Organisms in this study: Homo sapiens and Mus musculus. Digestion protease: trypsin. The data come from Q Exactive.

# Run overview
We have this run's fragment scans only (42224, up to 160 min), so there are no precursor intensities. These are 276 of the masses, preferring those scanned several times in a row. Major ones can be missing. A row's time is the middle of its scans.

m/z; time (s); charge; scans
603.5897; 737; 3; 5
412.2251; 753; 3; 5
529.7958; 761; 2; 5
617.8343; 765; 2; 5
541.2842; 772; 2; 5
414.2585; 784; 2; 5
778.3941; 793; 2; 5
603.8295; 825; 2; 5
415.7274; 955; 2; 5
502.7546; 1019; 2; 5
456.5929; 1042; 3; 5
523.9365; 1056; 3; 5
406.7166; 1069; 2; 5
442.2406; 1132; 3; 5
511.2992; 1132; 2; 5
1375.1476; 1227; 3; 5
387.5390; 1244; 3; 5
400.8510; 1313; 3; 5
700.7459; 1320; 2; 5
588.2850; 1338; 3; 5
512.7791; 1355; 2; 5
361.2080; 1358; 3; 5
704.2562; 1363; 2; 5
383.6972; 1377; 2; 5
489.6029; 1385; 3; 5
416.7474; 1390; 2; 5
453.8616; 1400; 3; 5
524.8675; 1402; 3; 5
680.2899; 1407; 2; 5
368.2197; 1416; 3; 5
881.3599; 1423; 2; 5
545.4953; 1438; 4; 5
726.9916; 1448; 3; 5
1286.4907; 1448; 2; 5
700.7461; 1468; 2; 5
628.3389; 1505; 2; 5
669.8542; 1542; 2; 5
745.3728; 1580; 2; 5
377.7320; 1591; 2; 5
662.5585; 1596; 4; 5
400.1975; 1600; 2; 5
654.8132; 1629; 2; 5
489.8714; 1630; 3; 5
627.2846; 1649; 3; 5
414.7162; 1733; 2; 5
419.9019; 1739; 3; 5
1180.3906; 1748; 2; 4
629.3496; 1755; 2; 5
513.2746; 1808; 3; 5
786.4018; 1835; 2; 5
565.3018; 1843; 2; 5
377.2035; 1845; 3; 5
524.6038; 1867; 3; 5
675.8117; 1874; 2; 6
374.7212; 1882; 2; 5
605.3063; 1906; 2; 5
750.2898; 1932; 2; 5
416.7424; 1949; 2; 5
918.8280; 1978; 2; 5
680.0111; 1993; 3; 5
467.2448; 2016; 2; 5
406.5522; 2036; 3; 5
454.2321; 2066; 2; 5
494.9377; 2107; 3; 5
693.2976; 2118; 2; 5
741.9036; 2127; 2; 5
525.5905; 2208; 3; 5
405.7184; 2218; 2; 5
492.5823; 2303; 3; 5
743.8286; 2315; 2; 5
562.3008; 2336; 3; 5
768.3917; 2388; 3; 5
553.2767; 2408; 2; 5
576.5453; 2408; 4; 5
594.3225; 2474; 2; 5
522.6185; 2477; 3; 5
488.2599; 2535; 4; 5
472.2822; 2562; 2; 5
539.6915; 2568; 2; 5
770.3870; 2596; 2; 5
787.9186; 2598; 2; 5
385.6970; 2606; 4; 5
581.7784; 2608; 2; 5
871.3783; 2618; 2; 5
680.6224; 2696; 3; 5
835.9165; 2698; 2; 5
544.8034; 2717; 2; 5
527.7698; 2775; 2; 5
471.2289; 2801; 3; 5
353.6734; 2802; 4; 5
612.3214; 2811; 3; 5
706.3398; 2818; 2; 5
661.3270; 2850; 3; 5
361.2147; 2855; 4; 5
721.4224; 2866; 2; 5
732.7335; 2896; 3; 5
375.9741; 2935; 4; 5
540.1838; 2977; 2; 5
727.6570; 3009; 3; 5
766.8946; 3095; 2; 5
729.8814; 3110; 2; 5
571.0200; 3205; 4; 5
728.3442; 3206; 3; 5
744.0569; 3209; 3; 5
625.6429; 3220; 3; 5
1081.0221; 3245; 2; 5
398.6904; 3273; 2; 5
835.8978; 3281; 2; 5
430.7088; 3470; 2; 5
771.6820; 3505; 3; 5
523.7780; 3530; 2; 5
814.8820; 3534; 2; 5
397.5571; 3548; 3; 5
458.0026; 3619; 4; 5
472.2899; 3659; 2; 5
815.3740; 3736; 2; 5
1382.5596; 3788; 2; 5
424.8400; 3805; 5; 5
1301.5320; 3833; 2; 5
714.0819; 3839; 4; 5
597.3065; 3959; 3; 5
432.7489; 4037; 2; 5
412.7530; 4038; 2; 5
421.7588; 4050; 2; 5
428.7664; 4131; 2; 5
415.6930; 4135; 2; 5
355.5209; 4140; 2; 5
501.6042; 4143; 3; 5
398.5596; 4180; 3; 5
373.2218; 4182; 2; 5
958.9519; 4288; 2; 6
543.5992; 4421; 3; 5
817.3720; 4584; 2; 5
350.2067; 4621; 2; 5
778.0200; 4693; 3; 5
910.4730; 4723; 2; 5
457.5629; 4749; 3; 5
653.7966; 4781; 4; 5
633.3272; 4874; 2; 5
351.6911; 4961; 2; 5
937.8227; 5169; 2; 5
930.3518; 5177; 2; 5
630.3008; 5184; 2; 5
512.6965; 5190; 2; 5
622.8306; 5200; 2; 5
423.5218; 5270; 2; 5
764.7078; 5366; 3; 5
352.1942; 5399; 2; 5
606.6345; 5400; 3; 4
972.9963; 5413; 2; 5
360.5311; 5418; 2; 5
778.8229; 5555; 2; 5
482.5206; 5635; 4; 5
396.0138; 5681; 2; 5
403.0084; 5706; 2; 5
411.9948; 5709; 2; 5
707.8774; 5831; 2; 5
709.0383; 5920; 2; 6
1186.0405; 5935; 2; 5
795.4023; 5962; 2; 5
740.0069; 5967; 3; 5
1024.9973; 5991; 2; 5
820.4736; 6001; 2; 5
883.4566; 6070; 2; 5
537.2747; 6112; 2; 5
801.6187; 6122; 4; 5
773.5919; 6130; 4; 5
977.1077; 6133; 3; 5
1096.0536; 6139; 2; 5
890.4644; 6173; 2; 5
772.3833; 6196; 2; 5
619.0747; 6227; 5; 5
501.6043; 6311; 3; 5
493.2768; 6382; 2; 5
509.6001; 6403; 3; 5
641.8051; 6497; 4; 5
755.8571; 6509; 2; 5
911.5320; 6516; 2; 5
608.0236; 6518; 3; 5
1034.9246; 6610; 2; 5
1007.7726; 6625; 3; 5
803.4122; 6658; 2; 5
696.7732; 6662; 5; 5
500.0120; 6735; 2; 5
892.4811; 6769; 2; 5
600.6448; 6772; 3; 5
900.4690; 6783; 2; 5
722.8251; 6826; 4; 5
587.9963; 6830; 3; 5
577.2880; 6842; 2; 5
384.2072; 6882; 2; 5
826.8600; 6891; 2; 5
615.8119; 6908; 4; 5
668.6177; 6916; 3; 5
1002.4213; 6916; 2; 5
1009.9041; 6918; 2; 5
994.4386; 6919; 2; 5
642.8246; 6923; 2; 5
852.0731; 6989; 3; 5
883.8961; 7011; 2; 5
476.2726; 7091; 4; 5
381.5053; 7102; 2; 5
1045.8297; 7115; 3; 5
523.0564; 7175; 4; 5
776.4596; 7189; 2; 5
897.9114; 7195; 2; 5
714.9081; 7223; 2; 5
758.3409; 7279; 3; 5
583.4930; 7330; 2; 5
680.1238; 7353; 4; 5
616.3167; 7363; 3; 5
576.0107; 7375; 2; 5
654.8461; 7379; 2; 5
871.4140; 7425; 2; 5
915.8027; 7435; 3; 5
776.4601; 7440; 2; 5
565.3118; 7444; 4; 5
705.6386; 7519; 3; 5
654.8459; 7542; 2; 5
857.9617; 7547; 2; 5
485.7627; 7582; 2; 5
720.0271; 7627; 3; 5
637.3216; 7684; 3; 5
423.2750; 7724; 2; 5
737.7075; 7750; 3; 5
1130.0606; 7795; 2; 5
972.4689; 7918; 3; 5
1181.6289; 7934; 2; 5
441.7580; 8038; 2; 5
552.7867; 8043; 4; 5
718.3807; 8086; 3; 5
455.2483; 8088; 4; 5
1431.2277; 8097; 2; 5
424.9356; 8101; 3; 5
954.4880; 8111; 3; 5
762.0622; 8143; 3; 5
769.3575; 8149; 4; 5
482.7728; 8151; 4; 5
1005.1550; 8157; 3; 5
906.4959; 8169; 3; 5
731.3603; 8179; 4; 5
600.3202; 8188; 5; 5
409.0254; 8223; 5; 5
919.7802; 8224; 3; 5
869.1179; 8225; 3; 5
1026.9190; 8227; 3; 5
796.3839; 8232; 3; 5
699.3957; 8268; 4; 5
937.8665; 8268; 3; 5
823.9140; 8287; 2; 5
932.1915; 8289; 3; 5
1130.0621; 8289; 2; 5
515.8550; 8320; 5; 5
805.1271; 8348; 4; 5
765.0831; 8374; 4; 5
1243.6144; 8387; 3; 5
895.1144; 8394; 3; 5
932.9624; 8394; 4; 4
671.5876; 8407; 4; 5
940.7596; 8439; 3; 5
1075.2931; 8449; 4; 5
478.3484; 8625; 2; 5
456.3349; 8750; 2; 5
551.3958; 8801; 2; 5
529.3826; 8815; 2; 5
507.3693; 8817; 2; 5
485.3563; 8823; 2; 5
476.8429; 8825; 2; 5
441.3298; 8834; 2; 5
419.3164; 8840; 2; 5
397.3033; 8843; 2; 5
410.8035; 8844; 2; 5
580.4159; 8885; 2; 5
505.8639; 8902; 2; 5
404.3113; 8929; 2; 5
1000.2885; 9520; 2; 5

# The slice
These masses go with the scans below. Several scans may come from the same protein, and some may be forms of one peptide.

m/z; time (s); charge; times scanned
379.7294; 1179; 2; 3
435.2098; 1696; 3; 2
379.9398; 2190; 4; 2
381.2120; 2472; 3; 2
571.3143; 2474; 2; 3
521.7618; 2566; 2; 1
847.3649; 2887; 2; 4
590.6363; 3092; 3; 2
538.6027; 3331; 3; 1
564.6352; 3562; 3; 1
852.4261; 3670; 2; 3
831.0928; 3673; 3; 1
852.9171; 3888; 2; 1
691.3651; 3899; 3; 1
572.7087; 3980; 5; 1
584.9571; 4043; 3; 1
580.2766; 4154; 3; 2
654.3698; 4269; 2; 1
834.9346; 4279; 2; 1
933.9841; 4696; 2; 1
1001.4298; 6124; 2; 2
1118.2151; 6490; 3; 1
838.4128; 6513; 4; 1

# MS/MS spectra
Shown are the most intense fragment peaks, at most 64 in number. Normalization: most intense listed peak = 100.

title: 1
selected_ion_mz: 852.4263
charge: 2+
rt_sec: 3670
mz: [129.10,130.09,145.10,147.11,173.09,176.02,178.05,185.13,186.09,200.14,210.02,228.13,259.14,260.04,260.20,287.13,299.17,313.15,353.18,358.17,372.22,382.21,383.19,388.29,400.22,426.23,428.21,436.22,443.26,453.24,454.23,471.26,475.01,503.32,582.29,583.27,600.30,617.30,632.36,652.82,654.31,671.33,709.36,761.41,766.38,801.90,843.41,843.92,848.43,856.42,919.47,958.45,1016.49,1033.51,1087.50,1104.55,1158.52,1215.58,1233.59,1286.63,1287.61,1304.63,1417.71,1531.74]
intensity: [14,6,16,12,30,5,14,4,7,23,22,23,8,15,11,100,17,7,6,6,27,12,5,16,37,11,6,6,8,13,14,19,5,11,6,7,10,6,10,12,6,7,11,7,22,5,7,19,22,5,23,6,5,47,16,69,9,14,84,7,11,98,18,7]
Best hit: TANLAEANASEEDKIK
Confidence: almost certain
Peak annotations: 129.10: y1-H2O, 130.09: y1-NH3, 145.10: a2, 147.11: y1, 173.09: b2, 185.13: internal LA, 186.09: internal AN, 200.14: internal NL-CO, 228.13: internal NL, 259.14: a3, 260.20: y2, 287.13: b3, 299.17: internal ANL, 372.22: a4, 382.21: b4-H2O, 383.19: b4-NH3, 388.29: y3, 400.22: b4, 428.21: internal NLAE, 443.26: a5, 453.24: b5-H2O, 454.23: b5-NH3, 471.26: b5, 503.32: y4, 582.29: b6-H2O, 583.27: b6-NH3, 600.30: b6, 617.30: y11++, 632.36: y5, 652.82: y12++, 654.31: b7-NH3, 671.33: b7, 709.36: y13++, 761.41: y6, 766.38: y14++, 801.90: y15++, 843.41: parent-H2O++, 843.92: parent-NH3++, 848.43: y7, 856.42: b9, 919.47: y8, 1016.49: y9-NH3, 1033.51: y9, 1104.55: y10, 1215.58: y11-H2O, 1233.59: y11, 1286.63: y12-H2O, 1287.61: y12-NH3, 1304.63: y12, 1417.71: y13, 1531.74: y14

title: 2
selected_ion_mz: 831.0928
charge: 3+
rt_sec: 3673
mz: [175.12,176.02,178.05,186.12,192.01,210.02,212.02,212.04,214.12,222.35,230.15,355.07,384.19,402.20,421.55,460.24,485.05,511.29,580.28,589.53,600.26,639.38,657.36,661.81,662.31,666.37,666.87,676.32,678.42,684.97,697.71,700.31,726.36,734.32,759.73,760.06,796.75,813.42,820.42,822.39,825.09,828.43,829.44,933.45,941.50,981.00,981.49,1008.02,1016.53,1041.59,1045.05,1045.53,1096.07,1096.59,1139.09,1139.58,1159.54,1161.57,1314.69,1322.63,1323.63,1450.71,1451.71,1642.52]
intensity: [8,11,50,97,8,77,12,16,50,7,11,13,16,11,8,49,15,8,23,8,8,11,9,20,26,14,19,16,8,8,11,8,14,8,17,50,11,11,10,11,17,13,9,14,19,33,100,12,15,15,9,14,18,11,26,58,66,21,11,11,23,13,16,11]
Best hit: NVSTKPSNIVKYPEKESEPSEK picked at isotope +1
Confidence: less likely
Peak annotations: 186.12: a2, 214.12: b2, 230.15: internal TK, 384.19: b4-H2O, 402.20: b4, 460.24: y4, 511.29: internal PSNIV, 580.28: y10++, 639.38: internal PSNIVK, 657.36: b12-H2O++, 661.81: y11++, 662.31: y11++ isotope, 666.37: b12++, 666.87: b12++ isotope, 676.32: y6, 759.73: y20+++, 760.06: y20+++ isotope, 825.09: parent-NH3+++, 828.43: b8, 933.45: y8, 941.50: b9, 981.00: y17++, 1045.05: y18++, 1139.09: y20++, 1139.58: y20++ isotope, 1159.54: y10, 1314.69: b12-NH3, 1322.63: y11, 1323.63: y11 isotope, 1450.71: y12, 1451.71: y12 isotope

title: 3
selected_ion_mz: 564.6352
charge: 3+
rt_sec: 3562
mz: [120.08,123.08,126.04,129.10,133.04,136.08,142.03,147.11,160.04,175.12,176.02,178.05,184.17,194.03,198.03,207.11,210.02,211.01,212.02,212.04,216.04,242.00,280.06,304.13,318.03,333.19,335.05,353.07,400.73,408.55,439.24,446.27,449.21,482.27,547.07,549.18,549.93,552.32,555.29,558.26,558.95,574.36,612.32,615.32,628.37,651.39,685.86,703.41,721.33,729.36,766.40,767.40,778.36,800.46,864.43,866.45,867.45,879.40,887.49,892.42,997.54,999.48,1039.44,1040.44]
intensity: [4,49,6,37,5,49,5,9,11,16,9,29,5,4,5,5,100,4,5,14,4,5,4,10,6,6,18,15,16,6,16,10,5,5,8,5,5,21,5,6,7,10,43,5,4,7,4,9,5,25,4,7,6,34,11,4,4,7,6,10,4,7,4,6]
Best hit: SRNIGSNYPEKLSAR
Confidence: almost certain
Peak annotations: 136.08: imm Y, 175.12: y1, 333.19: y3, 400.73: y7++, 446.27: y4, 482.27: y8++, 558.95: parent-NH3+++, 574.36: y5, 615.32: b6, 703.41: y6, 729.36: b7, 800.46: y7, 864.43: a8, 892.42: b8

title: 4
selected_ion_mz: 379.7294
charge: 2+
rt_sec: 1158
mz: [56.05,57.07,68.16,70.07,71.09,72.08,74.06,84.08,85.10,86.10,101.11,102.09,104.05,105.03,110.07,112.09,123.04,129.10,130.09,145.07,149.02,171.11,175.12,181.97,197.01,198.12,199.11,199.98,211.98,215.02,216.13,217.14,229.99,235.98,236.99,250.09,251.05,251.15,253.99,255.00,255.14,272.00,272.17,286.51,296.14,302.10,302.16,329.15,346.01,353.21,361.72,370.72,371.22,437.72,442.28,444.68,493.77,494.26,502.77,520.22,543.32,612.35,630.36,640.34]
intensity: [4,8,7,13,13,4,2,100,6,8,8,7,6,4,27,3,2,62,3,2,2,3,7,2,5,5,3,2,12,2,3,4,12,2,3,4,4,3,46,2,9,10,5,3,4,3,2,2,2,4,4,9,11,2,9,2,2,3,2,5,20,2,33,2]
Best hit: KSTGIPR
Confidence: highly likely
Peak annotations: 70.07: imm P, 74.06: imm T, 84.08: imm K-NH3, 86.10: imm L/I, 101.11: a1, 112.09: imm R-NH3, 175.12: y1, 198.12: b2-H2O, 199.11: b2-NH3, 216.13: b2, 255.14: y2-NH3, 272.17: y2, 370.72: parent-H2O++, 371.22: parent-NH3++, 442.28: y4, 543.32: y5, 612.35: y6-H2O, 630.36: y6

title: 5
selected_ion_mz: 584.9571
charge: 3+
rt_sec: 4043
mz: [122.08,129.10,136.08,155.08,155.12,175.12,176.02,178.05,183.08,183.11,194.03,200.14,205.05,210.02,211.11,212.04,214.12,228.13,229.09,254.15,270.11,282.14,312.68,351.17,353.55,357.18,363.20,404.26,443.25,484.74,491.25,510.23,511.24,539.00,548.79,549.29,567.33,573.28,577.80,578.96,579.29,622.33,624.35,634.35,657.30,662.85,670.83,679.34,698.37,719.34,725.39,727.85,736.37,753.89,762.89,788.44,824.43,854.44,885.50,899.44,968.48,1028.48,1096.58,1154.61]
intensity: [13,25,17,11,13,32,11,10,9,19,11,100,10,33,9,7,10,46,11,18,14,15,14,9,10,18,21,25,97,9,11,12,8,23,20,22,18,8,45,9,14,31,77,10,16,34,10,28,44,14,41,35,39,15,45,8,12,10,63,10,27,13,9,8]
Best hit: [-17.0265]-QAVNNFKNETGYTKR
Confidence: highly likely
Peak annotations: 136.08: imm Y, 155.08: a2, 175.12: y1, 183.08: b2, 214.12: internal VN, 229.09: internal NN, 254.15: a3, 282.14: b3, 312.68: y5++, 363.20: y6++, 404.26: y3, 484.74: y8++, 491.25: y12+++, 510.23: b5, 548.79: y9++, 549.29: y9++ isotope, 567.33: y4, 578.96: parent-H2O+++, 579.29: parent-NH3+++, 622.33: y10++, 624.35: y5, 657.30: b6, 670.83: y11-NH3++, 679.34: y11++, 725.39: y6, 727.85: y12-NH3++, 736.37: y12++, 854.44: y7, 899.44: b8, 968.48: y8, 1028.48: b9, 1096.58: y9

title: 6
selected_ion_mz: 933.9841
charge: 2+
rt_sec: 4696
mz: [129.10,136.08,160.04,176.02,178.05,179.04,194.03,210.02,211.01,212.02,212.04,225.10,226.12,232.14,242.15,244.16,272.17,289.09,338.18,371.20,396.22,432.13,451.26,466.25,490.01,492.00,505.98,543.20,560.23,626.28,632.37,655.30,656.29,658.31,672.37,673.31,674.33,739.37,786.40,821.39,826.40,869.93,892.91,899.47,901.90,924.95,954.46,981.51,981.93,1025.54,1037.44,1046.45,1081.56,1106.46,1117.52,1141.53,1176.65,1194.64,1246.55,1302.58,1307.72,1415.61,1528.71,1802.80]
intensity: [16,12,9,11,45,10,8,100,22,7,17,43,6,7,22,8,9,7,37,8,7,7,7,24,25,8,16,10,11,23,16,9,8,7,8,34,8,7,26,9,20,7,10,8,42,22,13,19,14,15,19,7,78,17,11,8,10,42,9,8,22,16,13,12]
Best hit: DSDNKILPAAALASEHSK
Confidence: highly likely
Peak annotations: 129.10: y1-H2O, 371.20: y3, 432.13: b4, 543.20: b5-NH3, 560.23: b5, 655.30: b6-H2O, 656.29: b6-NH3, 658.31: y6, 673.31: b6, 786.40: b7, 1025.54: b10, 1081.56: y11, 1176.65: y12-H2O, 1194.64: y12, 1307.72: y13
Probable co-eluting peptide: SHLLNC[+57.0215]C[+57.0215]PHDVLSGTR [z=2] - 225.10: b2, 338.18: b3, 451.26: b4, 632.37: y6, 981.51: y9, 1141.53: y10, 1415.61: y12

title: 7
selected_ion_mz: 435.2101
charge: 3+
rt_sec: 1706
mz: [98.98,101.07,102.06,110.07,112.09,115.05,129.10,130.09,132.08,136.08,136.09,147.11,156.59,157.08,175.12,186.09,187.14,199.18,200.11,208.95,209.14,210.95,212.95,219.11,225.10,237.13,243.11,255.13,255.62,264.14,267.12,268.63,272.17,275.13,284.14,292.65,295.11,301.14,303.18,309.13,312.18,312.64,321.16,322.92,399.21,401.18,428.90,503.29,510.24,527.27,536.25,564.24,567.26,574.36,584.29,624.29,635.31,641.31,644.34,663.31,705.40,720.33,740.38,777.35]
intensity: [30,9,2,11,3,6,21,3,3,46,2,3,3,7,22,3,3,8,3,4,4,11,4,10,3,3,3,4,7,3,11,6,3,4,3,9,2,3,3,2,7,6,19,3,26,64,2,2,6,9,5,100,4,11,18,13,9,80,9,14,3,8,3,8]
Best hit: REDYVGGQSHR
Confidence: almost certain
Peak annotations: 101.07: imm Q, 102.06: imm E, 110.07: imm H, 112.09: imm R-NH3, 115.05: internal GG, 136.08: imm Y, 156.59: y2++, 175.12: y1, 186.09: internal GQ, 200.11: y3++, 225.10: internal SH, 243.11: internal GGQ, 255.13: y4-H2O++, 255.62: y4-NH3++, 264.14: y4++, 284.14: y5-NH3++, 292.65: y5++, 312.18: y2, 312.64: y6-NH3++, 321.16: y6++, 399.21: y3, 401.18: b3, 510.24: y4-NH3, 527.27: y4, 536.25: a4, 564.24: b4, 567.26: y5-NH3, 584.29: y5, 624.29: y6-NH3, 635.31: a5, 641.31: y6, 663.31: b5, 720.33: b6, 740.38: y7, 777.35: b7

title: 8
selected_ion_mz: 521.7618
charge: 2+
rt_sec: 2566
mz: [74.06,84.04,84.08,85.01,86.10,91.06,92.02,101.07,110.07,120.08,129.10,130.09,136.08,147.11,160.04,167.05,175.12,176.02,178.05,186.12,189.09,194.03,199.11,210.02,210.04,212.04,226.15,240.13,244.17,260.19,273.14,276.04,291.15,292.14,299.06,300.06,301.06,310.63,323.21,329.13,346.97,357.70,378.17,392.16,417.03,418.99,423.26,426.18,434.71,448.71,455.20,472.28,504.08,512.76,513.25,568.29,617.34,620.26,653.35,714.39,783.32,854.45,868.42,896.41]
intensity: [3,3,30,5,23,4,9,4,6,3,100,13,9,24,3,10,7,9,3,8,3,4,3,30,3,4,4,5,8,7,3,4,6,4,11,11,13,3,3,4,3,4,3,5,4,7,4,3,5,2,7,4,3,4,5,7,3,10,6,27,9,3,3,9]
Best hit: C[+39.9949]GKPGHYIK
Confidence: about even
Peak annotations: 84.08: imm K-NH3, 86.10: imm L/I, 110.07: imm H, 129.10: y1-H2O, 130.09: y1-NH3, 136.08: imm Y, 147.11: y1, 260.19: y2, 292.14: internal PGH, 310.63: b6++, 329.13: b3, 357.70: y6++, 392.16: b7++, 423.26: y3, 426.18: b4, 448.71: b8++, 455.20: internal PGHY, 512.76: parent-H2O++, 513.25: parent-NH3++, 568.29: internal PGHYI, 617.34: y5, 620.26: b6, 714.39: y6, 783.32: b7, 896.41: b8

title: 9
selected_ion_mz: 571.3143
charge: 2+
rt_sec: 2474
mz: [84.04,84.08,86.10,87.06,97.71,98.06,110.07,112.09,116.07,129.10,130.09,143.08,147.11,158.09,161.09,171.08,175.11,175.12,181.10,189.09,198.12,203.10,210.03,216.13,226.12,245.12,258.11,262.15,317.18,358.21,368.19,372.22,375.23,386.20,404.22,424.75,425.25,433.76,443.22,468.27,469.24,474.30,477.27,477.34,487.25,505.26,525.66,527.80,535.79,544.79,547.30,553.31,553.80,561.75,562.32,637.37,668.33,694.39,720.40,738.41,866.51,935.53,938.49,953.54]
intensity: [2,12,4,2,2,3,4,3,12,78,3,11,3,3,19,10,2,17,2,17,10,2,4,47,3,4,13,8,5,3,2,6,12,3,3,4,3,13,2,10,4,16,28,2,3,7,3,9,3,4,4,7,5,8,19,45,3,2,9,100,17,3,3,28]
Best hit: STSKTYVISR
Confidence: almost certain
Peak annotations: 84.08: imm K-NH3, 86.10: imm L/I, 112.09: imm R-NH3, 158.09: y1-NH3, 161.09: a2, 171.08: b2-H2O, 175.12: y1, 189.09: b2, 198.12: internal SK-H2O, 216.13: internal SK, 245.12: y2-NH3, 258.11: b3-H2O, 262.15: y2, 317.18: internal TSK, 358.21: y3-NH3, 375.23: y3, 386.20: b4-H2O, 404.22: b4, 424.75: y7-H2O++, 425.25: y7-NH3++, 433.76: y7++, 468.27: y8-H2O++, 474.30: y4, 477.27: y8++, 487.25: b5-H2O, 505.26: b5, 527.80: y9++, 637.37: y5, 668.33: b6, 720.40: y6-H2O, 738.41: y6, 866.51: y7, 935.53: y8-H2O, 953.54: y8

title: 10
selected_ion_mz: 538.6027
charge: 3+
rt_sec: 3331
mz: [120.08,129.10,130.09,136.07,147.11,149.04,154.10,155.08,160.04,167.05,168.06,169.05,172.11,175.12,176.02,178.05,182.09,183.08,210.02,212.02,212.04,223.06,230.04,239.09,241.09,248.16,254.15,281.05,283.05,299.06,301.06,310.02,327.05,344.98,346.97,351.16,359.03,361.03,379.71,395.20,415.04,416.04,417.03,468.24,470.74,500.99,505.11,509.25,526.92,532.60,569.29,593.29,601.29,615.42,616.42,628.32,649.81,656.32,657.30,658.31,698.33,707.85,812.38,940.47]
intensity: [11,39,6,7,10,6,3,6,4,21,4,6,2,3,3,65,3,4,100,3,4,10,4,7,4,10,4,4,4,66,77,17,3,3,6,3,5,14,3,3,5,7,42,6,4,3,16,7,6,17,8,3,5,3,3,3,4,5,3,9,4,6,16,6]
Best hit: QAVNNFKNETGYTK
Confidence: almost certain
Peak annotations: 120.08: imm F, 129.10: y1-H2O, 130.09: y1-NH3, 136.07: imm Y, 147.11: y1, 172.11: a2, 182.09: b2-H2O, 183.08: b2-NH3, 248.16: y2, 395.20: b4-H2O, 468.24: y4, 470.74: y8++, 509.25: b5-H2O, 532.60: parent-H2O+++, 569.29: y5, 593.29: b11-H2O++, 601.29: y10++, 649.81: y11-NH3++, 656.32: b6-H2O, 657.30: b6-NH3, 658.31: y11++, 698.33: y6, 707.85: y12++, 812.38: y7, 940.47: y8

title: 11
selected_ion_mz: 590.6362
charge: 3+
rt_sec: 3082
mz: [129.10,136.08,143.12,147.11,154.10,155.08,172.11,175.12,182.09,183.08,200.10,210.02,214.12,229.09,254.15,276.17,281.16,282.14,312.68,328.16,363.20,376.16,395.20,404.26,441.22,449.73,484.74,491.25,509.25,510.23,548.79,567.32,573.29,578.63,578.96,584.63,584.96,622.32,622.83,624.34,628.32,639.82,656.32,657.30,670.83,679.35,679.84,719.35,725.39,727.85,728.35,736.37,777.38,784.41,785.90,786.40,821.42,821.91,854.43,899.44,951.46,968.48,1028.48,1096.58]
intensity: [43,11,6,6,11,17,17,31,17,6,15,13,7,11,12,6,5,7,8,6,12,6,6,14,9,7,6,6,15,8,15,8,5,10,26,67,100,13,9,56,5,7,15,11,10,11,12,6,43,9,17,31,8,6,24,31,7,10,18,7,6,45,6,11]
Compared with scan 5, the neutral mass is about 17.04 Da heavier. Shared peaks include that scan's y8, y8++, y9, y9++, y10++, y11++, y12++ and y12+++.
Best hit: QAVNNFKNETGYTKR
Confidence: almost certain
Peak annotations: 136.08: imm Y, 172.11: a2, 175.12: y1, 182.09: b2-H2O, 183.08: b2-NH3, 200.10: b2, 214.12: internal VN, 229.09: internal NN, 276.17: internal FK, 281.16: b3-H2O, 282.14: b3-NH3, 312.68: y5++, 328.16: internal VNN, 363.20: y6++, 376.16: internal NNF, 395.20: b4-H2O, 404.26: y3, 449.73: b8-H2O++, 484.74: y8++, 491.25: y12+++, 509.25: b5-H2O, 510.23: b5-NH3, 548.79: y9++, 567.32: y4, 584.63: parent-H2O+++, 584.96: parent-NH3+++, 622.32: y10++, 624.34: y5, 656.32: b6-H2O, 657.30: b6-NH3, 670.83: y11-NH3++, 679.35: y11++, 725.39: y6, 727.85: y12-NH3++, 736.37: y12++, 777.38: y13-NH3++, 784.41: b7-H2O, 785.90: y13++, 786.40: y13++ isotope, 821.42: y14++, 821.91: y14++ isotope, 854.43: y7, 899.44: b8-NH3, 951.46: y8-NH3, 968.48: y8, 1028.48: b9-NH3, 1096.58: y9

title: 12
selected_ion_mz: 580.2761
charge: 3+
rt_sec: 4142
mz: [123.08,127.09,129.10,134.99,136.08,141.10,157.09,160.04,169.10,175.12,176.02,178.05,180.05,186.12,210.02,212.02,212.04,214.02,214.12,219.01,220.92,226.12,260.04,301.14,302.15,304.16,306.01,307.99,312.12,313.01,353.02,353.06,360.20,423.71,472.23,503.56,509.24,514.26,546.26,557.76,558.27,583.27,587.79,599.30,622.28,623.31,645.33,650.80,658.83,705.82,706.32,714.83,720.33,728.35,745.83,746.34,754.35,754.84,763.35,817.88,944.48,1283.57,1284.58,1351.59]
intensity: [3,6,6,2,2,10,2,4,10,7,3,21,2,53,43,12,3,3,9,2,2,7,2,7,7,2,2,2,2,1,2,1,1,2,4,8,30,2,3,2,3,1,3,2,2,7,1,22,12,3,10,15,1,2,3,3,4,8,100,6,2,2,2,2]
Best hit: NVPQGETEREYFNR
Confidence: almost certain
Peak annotations: 136.08: imm Y, 175.12: y1, 186.12: a2, 214.12: b2, 226.12: internal PQ, 509.24: y12+++, 557.76: y8++, 558.27: y8++ isotope, 599.30: y4, 622.28: y9++, 650.80: y10++, 705.82: y11-H2O++, 706.32: y11-NH3++, 714.83: y11++, 754.35: y12-H2O++, 754.84: y12-NH3++, 763.35: y12++, 1283.57: y10-NH3, 1284.58: y10-NH3 isotope
Probable co-eluting peptide: ESLAEEHEGLVGEGQR [z=3] - 360.20: y3, 546.26: y5, 645.33: y6, 944.48: y9

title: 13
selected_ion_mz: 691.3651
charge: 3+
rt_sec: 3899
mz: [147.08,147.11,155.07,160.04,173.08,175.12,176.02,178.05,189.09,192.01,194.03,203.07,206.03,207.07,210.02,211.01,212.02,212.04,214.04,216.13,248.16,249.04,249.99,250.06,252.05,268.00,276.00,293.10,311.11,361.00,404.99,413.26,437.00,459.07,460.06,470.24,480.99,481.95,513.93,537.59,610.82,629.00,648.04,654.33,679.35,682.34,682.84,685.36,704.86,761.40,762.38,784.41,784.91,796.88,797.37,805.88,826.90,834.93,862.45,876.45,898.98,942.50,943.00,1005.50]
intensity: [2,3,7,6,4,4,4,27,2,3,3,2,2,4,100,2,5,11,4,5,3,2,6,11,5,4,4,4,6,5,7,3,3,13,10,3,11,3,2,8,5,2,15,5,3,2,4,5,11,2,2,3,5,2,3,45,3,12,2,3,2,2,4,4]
Against scan 9, the neutral mass is about 930.46 Da heavier. Shared peaks include that scan's b2. Moved by the same mass, divided by the ion's charge: that scan's y7++ to 898.98 (y16++ here), y8++ to 942.50 (y17++ here).
Best hit: STSKTYVISRTEPAMATTK
Confidence: highly likely
Peak annotations: 147.11: y1, 189.09: b2, 248.16: y2, 685.36: parent-H2O+++, 761.40: b14++, 784.41: y14++, 784.91: y14++ isotope, 826.90: b15++, 834.93: y15++, 862.45: b16++, 898.98: y16++, 942.50: y17++, 943.00: y17++ isotope

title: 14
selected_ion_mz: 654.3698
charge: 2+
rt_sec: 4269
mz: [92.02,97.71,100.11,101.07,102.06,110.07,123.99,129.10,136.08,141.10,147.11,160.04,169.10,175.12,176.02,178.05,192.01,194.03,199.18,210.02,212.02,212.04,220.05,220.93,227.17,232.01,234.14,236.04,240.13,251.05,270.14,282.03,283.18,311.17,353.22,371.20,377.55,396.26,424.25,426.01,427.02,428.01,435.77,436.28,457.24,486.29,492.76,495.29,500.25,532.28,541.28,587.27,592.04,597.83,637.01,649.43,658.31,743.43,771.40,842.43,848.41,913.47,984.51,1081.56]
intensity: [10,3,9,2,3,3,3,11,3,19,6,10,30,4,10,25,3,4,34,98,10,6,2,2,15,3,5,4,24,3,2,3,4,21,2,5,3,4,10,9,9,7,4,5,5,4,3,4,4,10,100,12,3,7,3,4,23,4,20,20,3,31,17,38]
Relative to scan 6, this peptide measures about 559.23 Da lighter. Shared peaks include scan 6's y3, y6 and y11. Shifted by that mass: that scan's b7 to 227.17 (b2 here).
Best hit: ILPAAALASEHSK
Confidence: almost certain
Peak annotations: 102.06: imm E, 110.07: imm H, 129.10: y1-H2O, 141.10: internal PA-CO, 147.11: y1, 169.10: internal PA, 199.18: a2, 227.17: b2, 234.14: y2, 240.13: internal PAA, 311.17: internal PAAA, 353.22: internal LPAA, 371.20: y3, 424.25: internal PAAAL, 457.24: y9++, 492.76: y10++, 495.29: internal PAAALA, 500.25: y4, 532.28: y11-H2O++, 541.28: y11++, 587.27: y5, 597.83: y12++, 658.31: y6, 771.40: y7, 842.43: y8, 913.47: y9, 984.51: y10, 1081.56: y11

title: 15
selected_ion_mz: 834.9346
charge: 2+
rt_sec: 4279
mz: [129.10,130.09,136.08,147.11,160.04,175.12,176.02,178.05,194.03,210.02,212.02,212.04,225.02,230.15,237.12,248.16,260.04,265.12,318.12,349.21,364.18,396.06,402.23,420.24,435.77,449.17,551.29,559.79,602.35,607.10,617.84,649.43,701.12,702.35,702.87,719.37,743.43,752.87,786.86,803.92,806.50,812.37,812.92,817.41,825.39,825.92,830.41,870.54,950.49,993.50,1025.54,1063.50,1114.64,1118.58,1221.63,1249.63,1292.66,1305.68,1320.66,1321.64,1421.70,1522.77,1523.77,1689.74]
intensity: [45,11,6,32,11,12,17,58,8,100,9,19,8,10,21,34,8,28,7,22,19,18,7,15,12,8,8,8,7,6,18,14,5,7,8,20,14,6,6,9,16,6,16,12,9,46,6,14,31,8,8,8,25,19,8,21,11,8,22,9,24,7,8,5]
Relative to scan 13, the neutral mass is about 403.22 Da lighter. The peaks in common include scan 13's y1 and y2. Moved by the same mass, divided by the ion's charge: scan 13's b14++ to 559.79 (b10++ here).
Best hit: TYVISRTEPAMATTK
Confidence: almost certain
Peak annotations: 129.10: y1-H2O, 130.09: y1-NH3, 136.08: imm Y, 147.11: y1, 230.15: y2-H2O, 237.12: a2, 248.16: y2, 265.12: b2, 349.21: y3, 364.18: b3, 402.23: y4-H2O, 420.24: y4, 551.29: y5, 559.79: b10++, 702.35: y7-NH3, 702.87: y13++, 719.37: y7, 752.87: b14-H2O++, 825.92: parent-H2O++, 830.41: y8-H2O, 950.49: b8, 1118.58: b10, 1221.63: a11, 1249.63: b11, 1292.66: a12, 1305.68: y12, 1320.66: b12, 1421.70: b13, 1522.77: b14, 1523.77: b14 isotope

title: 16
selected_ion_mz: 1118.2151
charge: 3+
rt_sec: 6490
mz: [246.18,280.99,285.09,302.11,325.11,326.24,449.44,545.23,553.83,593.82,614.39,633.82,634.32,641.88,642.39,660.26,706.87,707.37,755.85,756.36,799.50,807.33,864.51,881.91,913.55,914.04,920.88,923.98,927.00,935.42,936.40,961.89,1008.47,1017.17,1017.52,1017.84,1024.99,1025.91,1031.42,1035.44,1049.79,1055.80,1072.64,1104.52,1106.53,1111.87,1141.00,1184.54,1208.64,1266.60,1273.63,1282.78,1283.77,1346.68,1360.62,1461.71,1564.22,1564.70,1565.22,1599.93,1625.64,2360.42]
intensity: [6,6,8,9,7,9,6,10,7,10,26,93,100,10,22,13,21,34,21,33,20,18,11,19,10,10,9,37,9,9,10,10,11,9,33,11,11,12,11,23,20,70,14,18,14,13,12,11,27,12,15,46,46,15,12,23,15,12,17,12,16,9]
Best hit: WDKDDFESEEEDVKSTQ[+0.9840]PISSVGKPASVIK picked at isotope +1
Confidence: highly likely
Peak annotations: 302.11: b2, 545.23: b4, 614.39: y6, 641.88: y13++, 642.39: y13++ isotope, 660.26: b5, 799.50: y8, 807.33: b6, 864.51: y17++, 914.04: y18++, 961.89: b16-H2O++, 1035.44: b17++, 1072.64: y11, 1111.87: parent-H2O+++, 1208.64: y23++, 1282.78: y13, 1346.68: y25++, 1360.62: b24-H2O++, 1461.71: y27++

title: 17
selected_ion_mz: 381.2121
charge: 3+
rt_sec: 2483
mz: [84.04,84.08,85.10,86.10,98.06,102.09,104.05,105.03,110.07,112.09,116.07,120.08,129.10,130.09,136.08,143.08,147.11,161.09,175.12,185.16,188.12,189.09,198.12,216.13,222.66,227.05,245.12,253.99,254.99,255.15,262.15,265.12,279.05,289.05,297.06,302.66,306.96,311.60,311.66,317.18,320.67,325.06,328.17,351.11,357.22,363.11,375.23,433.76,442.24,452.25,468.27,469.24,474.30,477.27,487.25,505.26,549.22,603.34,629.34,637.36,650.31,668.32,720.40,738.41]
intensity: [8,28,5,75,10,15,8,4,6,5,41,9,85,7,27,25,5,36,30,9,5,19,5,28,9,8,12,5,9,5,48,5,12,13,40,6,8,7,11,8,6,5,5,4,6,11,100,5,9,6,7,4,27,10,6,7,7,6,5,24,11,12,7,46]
Same neutral mass as scan 9, in a different charge state and at about the same time. The peaks in common include scan 9's y1, y2, y3, y4, y5, y6, y7++ and y8++.
Best hit: STSKTYVISR
Confidence: almost certain
Peak annotations: 84.08: imm K-NH3, 86.10: imm L/I, 112.09: imm R-NH3, 136.08: imm Y, 161.09: a2, 175.12: y1, 188.12: y3++, 189.09: b2, 198.12: internal SK-H2O, 216.13: internal SK, 245.12: y2-NH3, 262.15: y2, 265.12: internal TY, 317.18: internal TSK, 357.22: y3-H2O, 375.23: y3, 433.76: y7++, 468.27: y8-H2O++, 474.30: y4, 477.27: y8++, 487.25: b5-H2O, 505.26: b5, 637.36: y5, 650.31: b6-H2O, 668.32: b6, 720.40: y6-H2O, 738.41: y6

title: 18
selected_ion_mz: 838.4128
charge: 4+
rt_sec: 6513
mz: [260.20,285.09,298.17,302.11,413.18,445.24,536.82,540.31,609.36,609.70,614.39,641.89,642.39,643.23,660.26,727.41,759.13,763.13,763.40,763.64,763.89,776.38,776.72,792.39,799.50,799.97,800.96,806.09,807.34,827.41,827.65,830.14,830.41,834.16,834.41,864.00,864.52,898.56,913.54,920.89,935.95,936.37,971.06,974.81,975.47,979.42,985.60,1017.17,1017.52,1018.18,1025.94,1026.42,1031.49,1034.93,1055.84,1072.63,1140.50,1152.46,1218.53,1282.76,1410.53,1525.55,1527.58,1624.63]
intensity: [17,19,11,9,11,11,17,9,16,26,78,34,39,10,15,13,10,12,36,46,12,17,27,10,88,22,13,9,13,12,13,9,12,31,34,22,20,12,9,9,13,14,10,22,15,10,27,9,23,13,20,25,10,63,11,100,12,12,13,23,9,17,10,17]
Best hit: WDKDDFESEEEDVKSTQPISSVGKPASVIK
Confidence: almost certain
Peak annotations: 260.20: y2, 298.17: internal PIS, 302.11: b2, 413.18: b3-NH3, 445.24: internal KSTQ, 536.82: y11++, 609.36: y18+++, 609.70: y18+++ isotope, 614.39: y6, 641.89: y13++, 642.39: y13++ isotope, 643.23: b5-NH3, 660.26: b5, 763.13: y28++++, 799.50: y8, 799.97: y16++, 807.34: b6, 834.16: parent-NH3++++, 864.00: y17++, 898.56: y9, 913.54: y18++, 936.37: b7, 971.06: y19++, 985.60: y10, 1017.17: y28+++, 1025.94: b17-H2O++, 1026.42: b17-NH3++, 1034.93: b17++, 1072.63: y11, 1152.46: b9, 1218.53: b21-NH3++, 1282.76: y13, 1410.53: b11, 1525.55: b12, 1624.63: b13

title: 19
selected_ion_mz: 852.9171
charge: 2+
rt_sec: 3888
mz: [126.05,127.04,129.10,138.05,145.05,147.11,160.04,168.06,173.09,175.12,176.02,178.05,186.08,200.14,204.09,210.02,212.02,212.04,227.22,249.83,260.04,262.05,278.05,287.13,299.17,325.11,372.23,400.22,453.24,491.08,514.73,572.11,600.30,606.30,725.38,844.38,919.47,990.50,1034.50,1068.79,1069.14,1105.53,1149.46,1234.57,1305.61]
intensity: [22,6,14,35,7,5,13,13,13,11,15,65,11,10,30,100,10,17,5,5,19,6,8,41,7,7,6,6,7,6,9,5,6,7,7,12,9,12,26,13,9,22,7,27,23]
Relative to scan 1, this peptide measures about 0.98 Da heavier. Shared peaks include scan 1's b2, b3, b4, b6, y1 and y8. Moved by the same mass: that scan's y9 to 1034.50, y10 to 1105.53, y11 to 1234.57, y12 to 1305.61.
Best hit: TANLAEAN[+0.9840]ASEEDKIK
Confidence: almost certain
Peak annotations: 129.10: y1-H2O, 147.11: y1, 173.09: b2, 287.13: b3, 299.17: internal ANL, 372.23: a4, 400.22: b4, 453.24: b5-H2O, 600.30: b6, 919.47: y8, 1034.50: y9, 1105.53: y10, 1234.57: y11, 1305.61: y12

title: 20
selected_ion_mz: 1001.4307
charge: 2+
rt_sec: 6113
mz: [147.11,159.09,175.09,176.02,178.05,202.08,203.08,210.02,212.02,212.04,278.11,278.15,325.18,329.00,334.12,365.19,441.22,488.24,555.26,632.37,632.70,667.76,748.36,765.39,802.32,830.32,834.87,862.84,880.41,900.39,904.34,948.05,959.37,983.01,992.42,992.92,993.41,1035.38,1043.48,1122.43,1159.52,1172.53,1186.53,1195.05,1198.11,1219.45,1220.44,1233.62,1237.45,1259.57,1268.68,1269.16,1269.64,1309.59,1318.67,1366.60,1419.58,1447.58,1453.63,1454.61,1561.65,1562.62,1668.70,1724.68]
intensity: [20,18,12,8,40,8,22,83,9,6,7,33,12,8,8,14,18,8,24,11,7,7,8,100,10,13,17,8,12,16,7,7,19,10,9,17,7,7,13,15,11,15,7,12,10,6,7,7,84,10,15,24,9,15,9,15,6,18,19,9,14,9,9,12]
Best hit: AMMSQSGHEYDPINYMK
Confidence: almost certain
Peak annotations: 147.11: y1, 175.09: a2, 203.08: b2, 278.11: internal NY, 278.15: y2, 325.18: internal PIN, 334.12: b3, 441.22: y3, 488.24: internal PINY, 555.26: y4, 667.76: b12++, 748.36: y6-NH3, 765.39: y6, 830.32: b8, 834.87: y14++, 862.84: b15++, 880.41: y7, 900.39: y15++, 959.37: b9, 992.42: parent-H2O++, 992.92: parent-NH3++, 1043.48: y8, 1122.43: b10, 1172.53: y9, 1219.45: b11-H2O, 1220.44: b11-NH3, 1237.45: b11, 1309.59: y10, 1366.60: y11, 1447.58: b13, 1453.63: y12, 1561.65: b14, 1668.70: y14, 1724.68: b15

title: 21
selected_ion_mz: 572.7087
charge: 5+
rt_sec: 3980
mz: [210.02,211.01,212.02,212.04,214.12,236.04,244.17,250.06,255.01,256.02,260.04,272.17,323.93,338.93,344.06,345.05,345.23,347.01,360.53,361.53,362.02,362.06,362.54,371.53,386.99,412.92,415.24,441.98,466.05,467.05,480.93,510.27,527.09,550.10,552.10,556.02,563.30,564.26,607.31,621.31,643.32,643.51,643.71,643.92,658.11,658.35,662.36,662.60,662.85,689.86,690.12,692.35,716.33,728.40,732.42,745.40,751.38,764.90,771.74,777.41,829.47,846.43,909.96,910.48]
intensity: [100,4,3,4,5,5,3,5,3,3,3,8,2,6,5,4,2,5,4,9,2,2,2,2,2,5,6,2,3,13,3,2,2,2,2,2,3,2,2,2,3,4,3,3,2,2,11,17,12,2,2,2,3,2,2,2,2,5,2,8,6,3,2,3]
Best hit: NVSTKPSNIVKYPEKESEPSEKIQK
Confidence: highly likely
Peak annotations: 214.12: b2, 415.24: y7++, 510.27: y13+++, 607.31: y15+++, 732.42: y6, 764.90: y13++, 777.41: y20+++, 829.47: y7, 846.43: y14++, 910.48: y15++

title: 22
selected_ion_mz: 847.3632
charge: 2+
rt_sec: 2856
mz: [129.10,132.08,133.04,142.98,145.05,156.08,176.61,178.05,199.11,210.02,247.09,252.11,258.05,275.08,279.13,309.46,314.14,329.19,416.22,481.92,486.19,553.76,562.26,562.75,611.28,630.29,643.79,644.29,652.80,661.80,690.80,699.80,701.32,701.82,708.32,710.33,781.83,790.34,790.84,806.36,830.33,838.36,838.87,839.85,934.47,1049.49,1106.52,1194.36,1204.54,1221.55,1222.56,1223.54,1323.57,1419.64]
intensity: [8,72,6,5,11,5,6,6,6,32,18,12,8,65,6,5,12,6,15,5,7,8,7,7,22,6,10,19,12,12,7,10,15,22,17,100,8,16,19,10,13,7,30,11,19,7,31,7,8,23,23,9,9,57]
Best hit: NC[+57.0215]PTN[+0.9840]GDKNFESGPR
Confidence: almost certain
Peak annotations: 133.04: imm C(cam), 199.11: internal PT, 247.09: a2, 258.05: b2-NH3, 275.08: b2, 314.14: internal PTN[+0.9840], 329.19: y3, 416.22: y4, 486.19: internal PTN[+0.9840]GD, 553.76: y10++, 611.28: y11++, 652.80: y12-H2O++, 661.80: y12++, 701.32: y13-H2O++, 701.82: y13-NH3++, 710.33: y13++, 781.83: y14-NH3++, 790.34: y14++, 790.84: y14++ isotope, 838.36: parent-H2O++, 934.47: y8, 1049.49: y9, 1106.52: y10, 1221.55: y11, 1222.56: y11 isotope, 1419.64: y13

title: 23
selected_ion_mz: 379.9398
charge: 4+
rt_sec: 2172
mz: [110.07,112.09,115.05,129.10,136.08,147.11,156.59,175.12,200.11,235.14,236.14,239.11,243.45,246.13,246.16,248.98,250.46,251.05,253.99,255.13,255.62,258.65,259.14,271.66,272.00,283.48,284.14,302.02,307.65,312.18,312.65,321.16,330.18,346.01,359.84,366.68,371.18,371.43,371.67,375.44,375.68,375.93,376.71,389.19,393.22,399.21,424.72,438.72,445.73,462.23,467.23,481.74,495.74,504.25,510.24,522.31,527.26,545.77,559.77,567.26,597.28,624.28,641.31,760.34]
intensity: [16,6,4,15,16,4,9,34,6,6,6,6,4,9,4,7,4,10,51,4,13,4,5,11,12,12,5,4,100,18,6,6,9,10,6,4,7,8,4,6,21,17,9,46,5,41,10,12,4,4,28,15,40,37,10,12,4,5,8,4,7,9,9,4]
Against scan 7, this peptide measures about 213.12 Da heavier. Shared peaks include that scan's y1, y2, y2++, y3, y3++, y4, y6 and y6++.
Best hit: GRREDYVGGQSHR
Confidence: almost certain
Peak annotations: 110.07: imm H, 112.09: imm R-NH3, 115.05: internal GG, 136.08: imm Y, 156.59: y2++, 175.12: y1, 200.11: y3++, 255.13: y4-H2O++, 255.62: y4-NH3++, 284.14: y5-NH3++, 307.65: b5++, 312.18: y2, 312.65: y6-NH3++, 321.16: y6++, 375.44: parent-H2O++++, 375.68: parent-NH3++++, 375.93: parent-NH3++++ isotope, 389.19: b6++, 399.21: y3, 438.72: b7++, 467.23: b8++, 495.74: b9++, 510.24: y4-NH3, 527.26: y4, 559.77: b10++, 567.26: y5-NH3, 597.28: b5-NH3, 624.28: y6-NH3, 641.31: y6, 760.34: b6-NH3

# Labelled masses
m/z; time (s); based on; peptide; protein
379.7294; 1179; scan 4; KSTGIPR; RBBP6
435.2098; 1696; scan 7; REDYVGGQSHR; RBBP6
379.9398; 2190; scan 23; GRREDYVGGQSHR; RBBP6
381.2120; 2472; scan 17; STSKTYVISR; RBBP6
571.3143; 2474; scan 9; STSKTYVISR; RBBP6
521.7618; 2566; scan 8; C[+39.9949]GKPGHYIK (uncertain); RBBP6, if the peptide is right
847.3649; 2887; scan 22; NC[+57.0215]PTN[+0.9840]GDKNFESGPR; RBBP6
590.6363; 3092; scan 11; QAVNNFKNETGYTKR; RBBP6
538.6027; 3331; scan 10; QAVNNFKNETGYTK; RBBP6
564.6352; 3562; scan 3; SRNIGSNYPEKLSAR; RBBP6
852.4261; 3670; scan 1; TANLAEANASEEDKIK; RBBP6
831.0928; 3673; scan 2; NVSTKPSNIVKYPEKESEPSEK picked at isotope +1 (only a guess); RBBP6, if the peptide is right
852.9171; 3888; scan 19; TANLAEAN[+0.9840]ASEEDKIK; RBBP6
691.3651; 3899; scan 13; STSKTYVISRTEPAMATTK; RBBP6
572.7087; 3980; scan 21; NVSTKPSNIVKYPEKESEPSEKIQK; RBBP6
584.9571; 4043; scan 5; [-17.0265]-QAVNNFKNETGYTKR; RBBP6
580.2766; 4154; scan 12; NVPQGETEREYFNR; RBBP6
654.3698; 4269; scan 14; ILPAAALASEHSK; RBBP6
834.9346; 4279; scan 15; TYVISRTEPAMATTK; RBBP6
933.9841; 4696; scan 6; DSDNKILPAAALASEHSK; RBBP6
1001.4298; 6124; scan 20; AMMSQSGHEYDPINYMK; RBBP6
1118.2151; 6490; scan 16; WDKDDFESEEEDVKSTQ[+0.9840]PISSVGKPASVIK picked at isotope +1; RBBP6
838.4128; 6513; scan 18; WDKDDFESEEEDVKSTQPISSVGKPASVIK; RBBP6

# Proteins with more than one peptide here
- Scans 1, 3, 4, 5, 6, 7, 9, 10, 11, 12, 13, 14, 15, 16, 17, 18, 19, 20, 21, 22 and 23: 17 peptides of E3 ubiquitin-protein ligase RBBP6 (RBBP6, Q7Z6E9). These scans cover residues 82-100, 117-149, 173-187, 190-196, 317-331, 431-448, 785-798, 878-905 and 1321-1375 of its 1792 residues. Scans 2 and 8 may belong here too.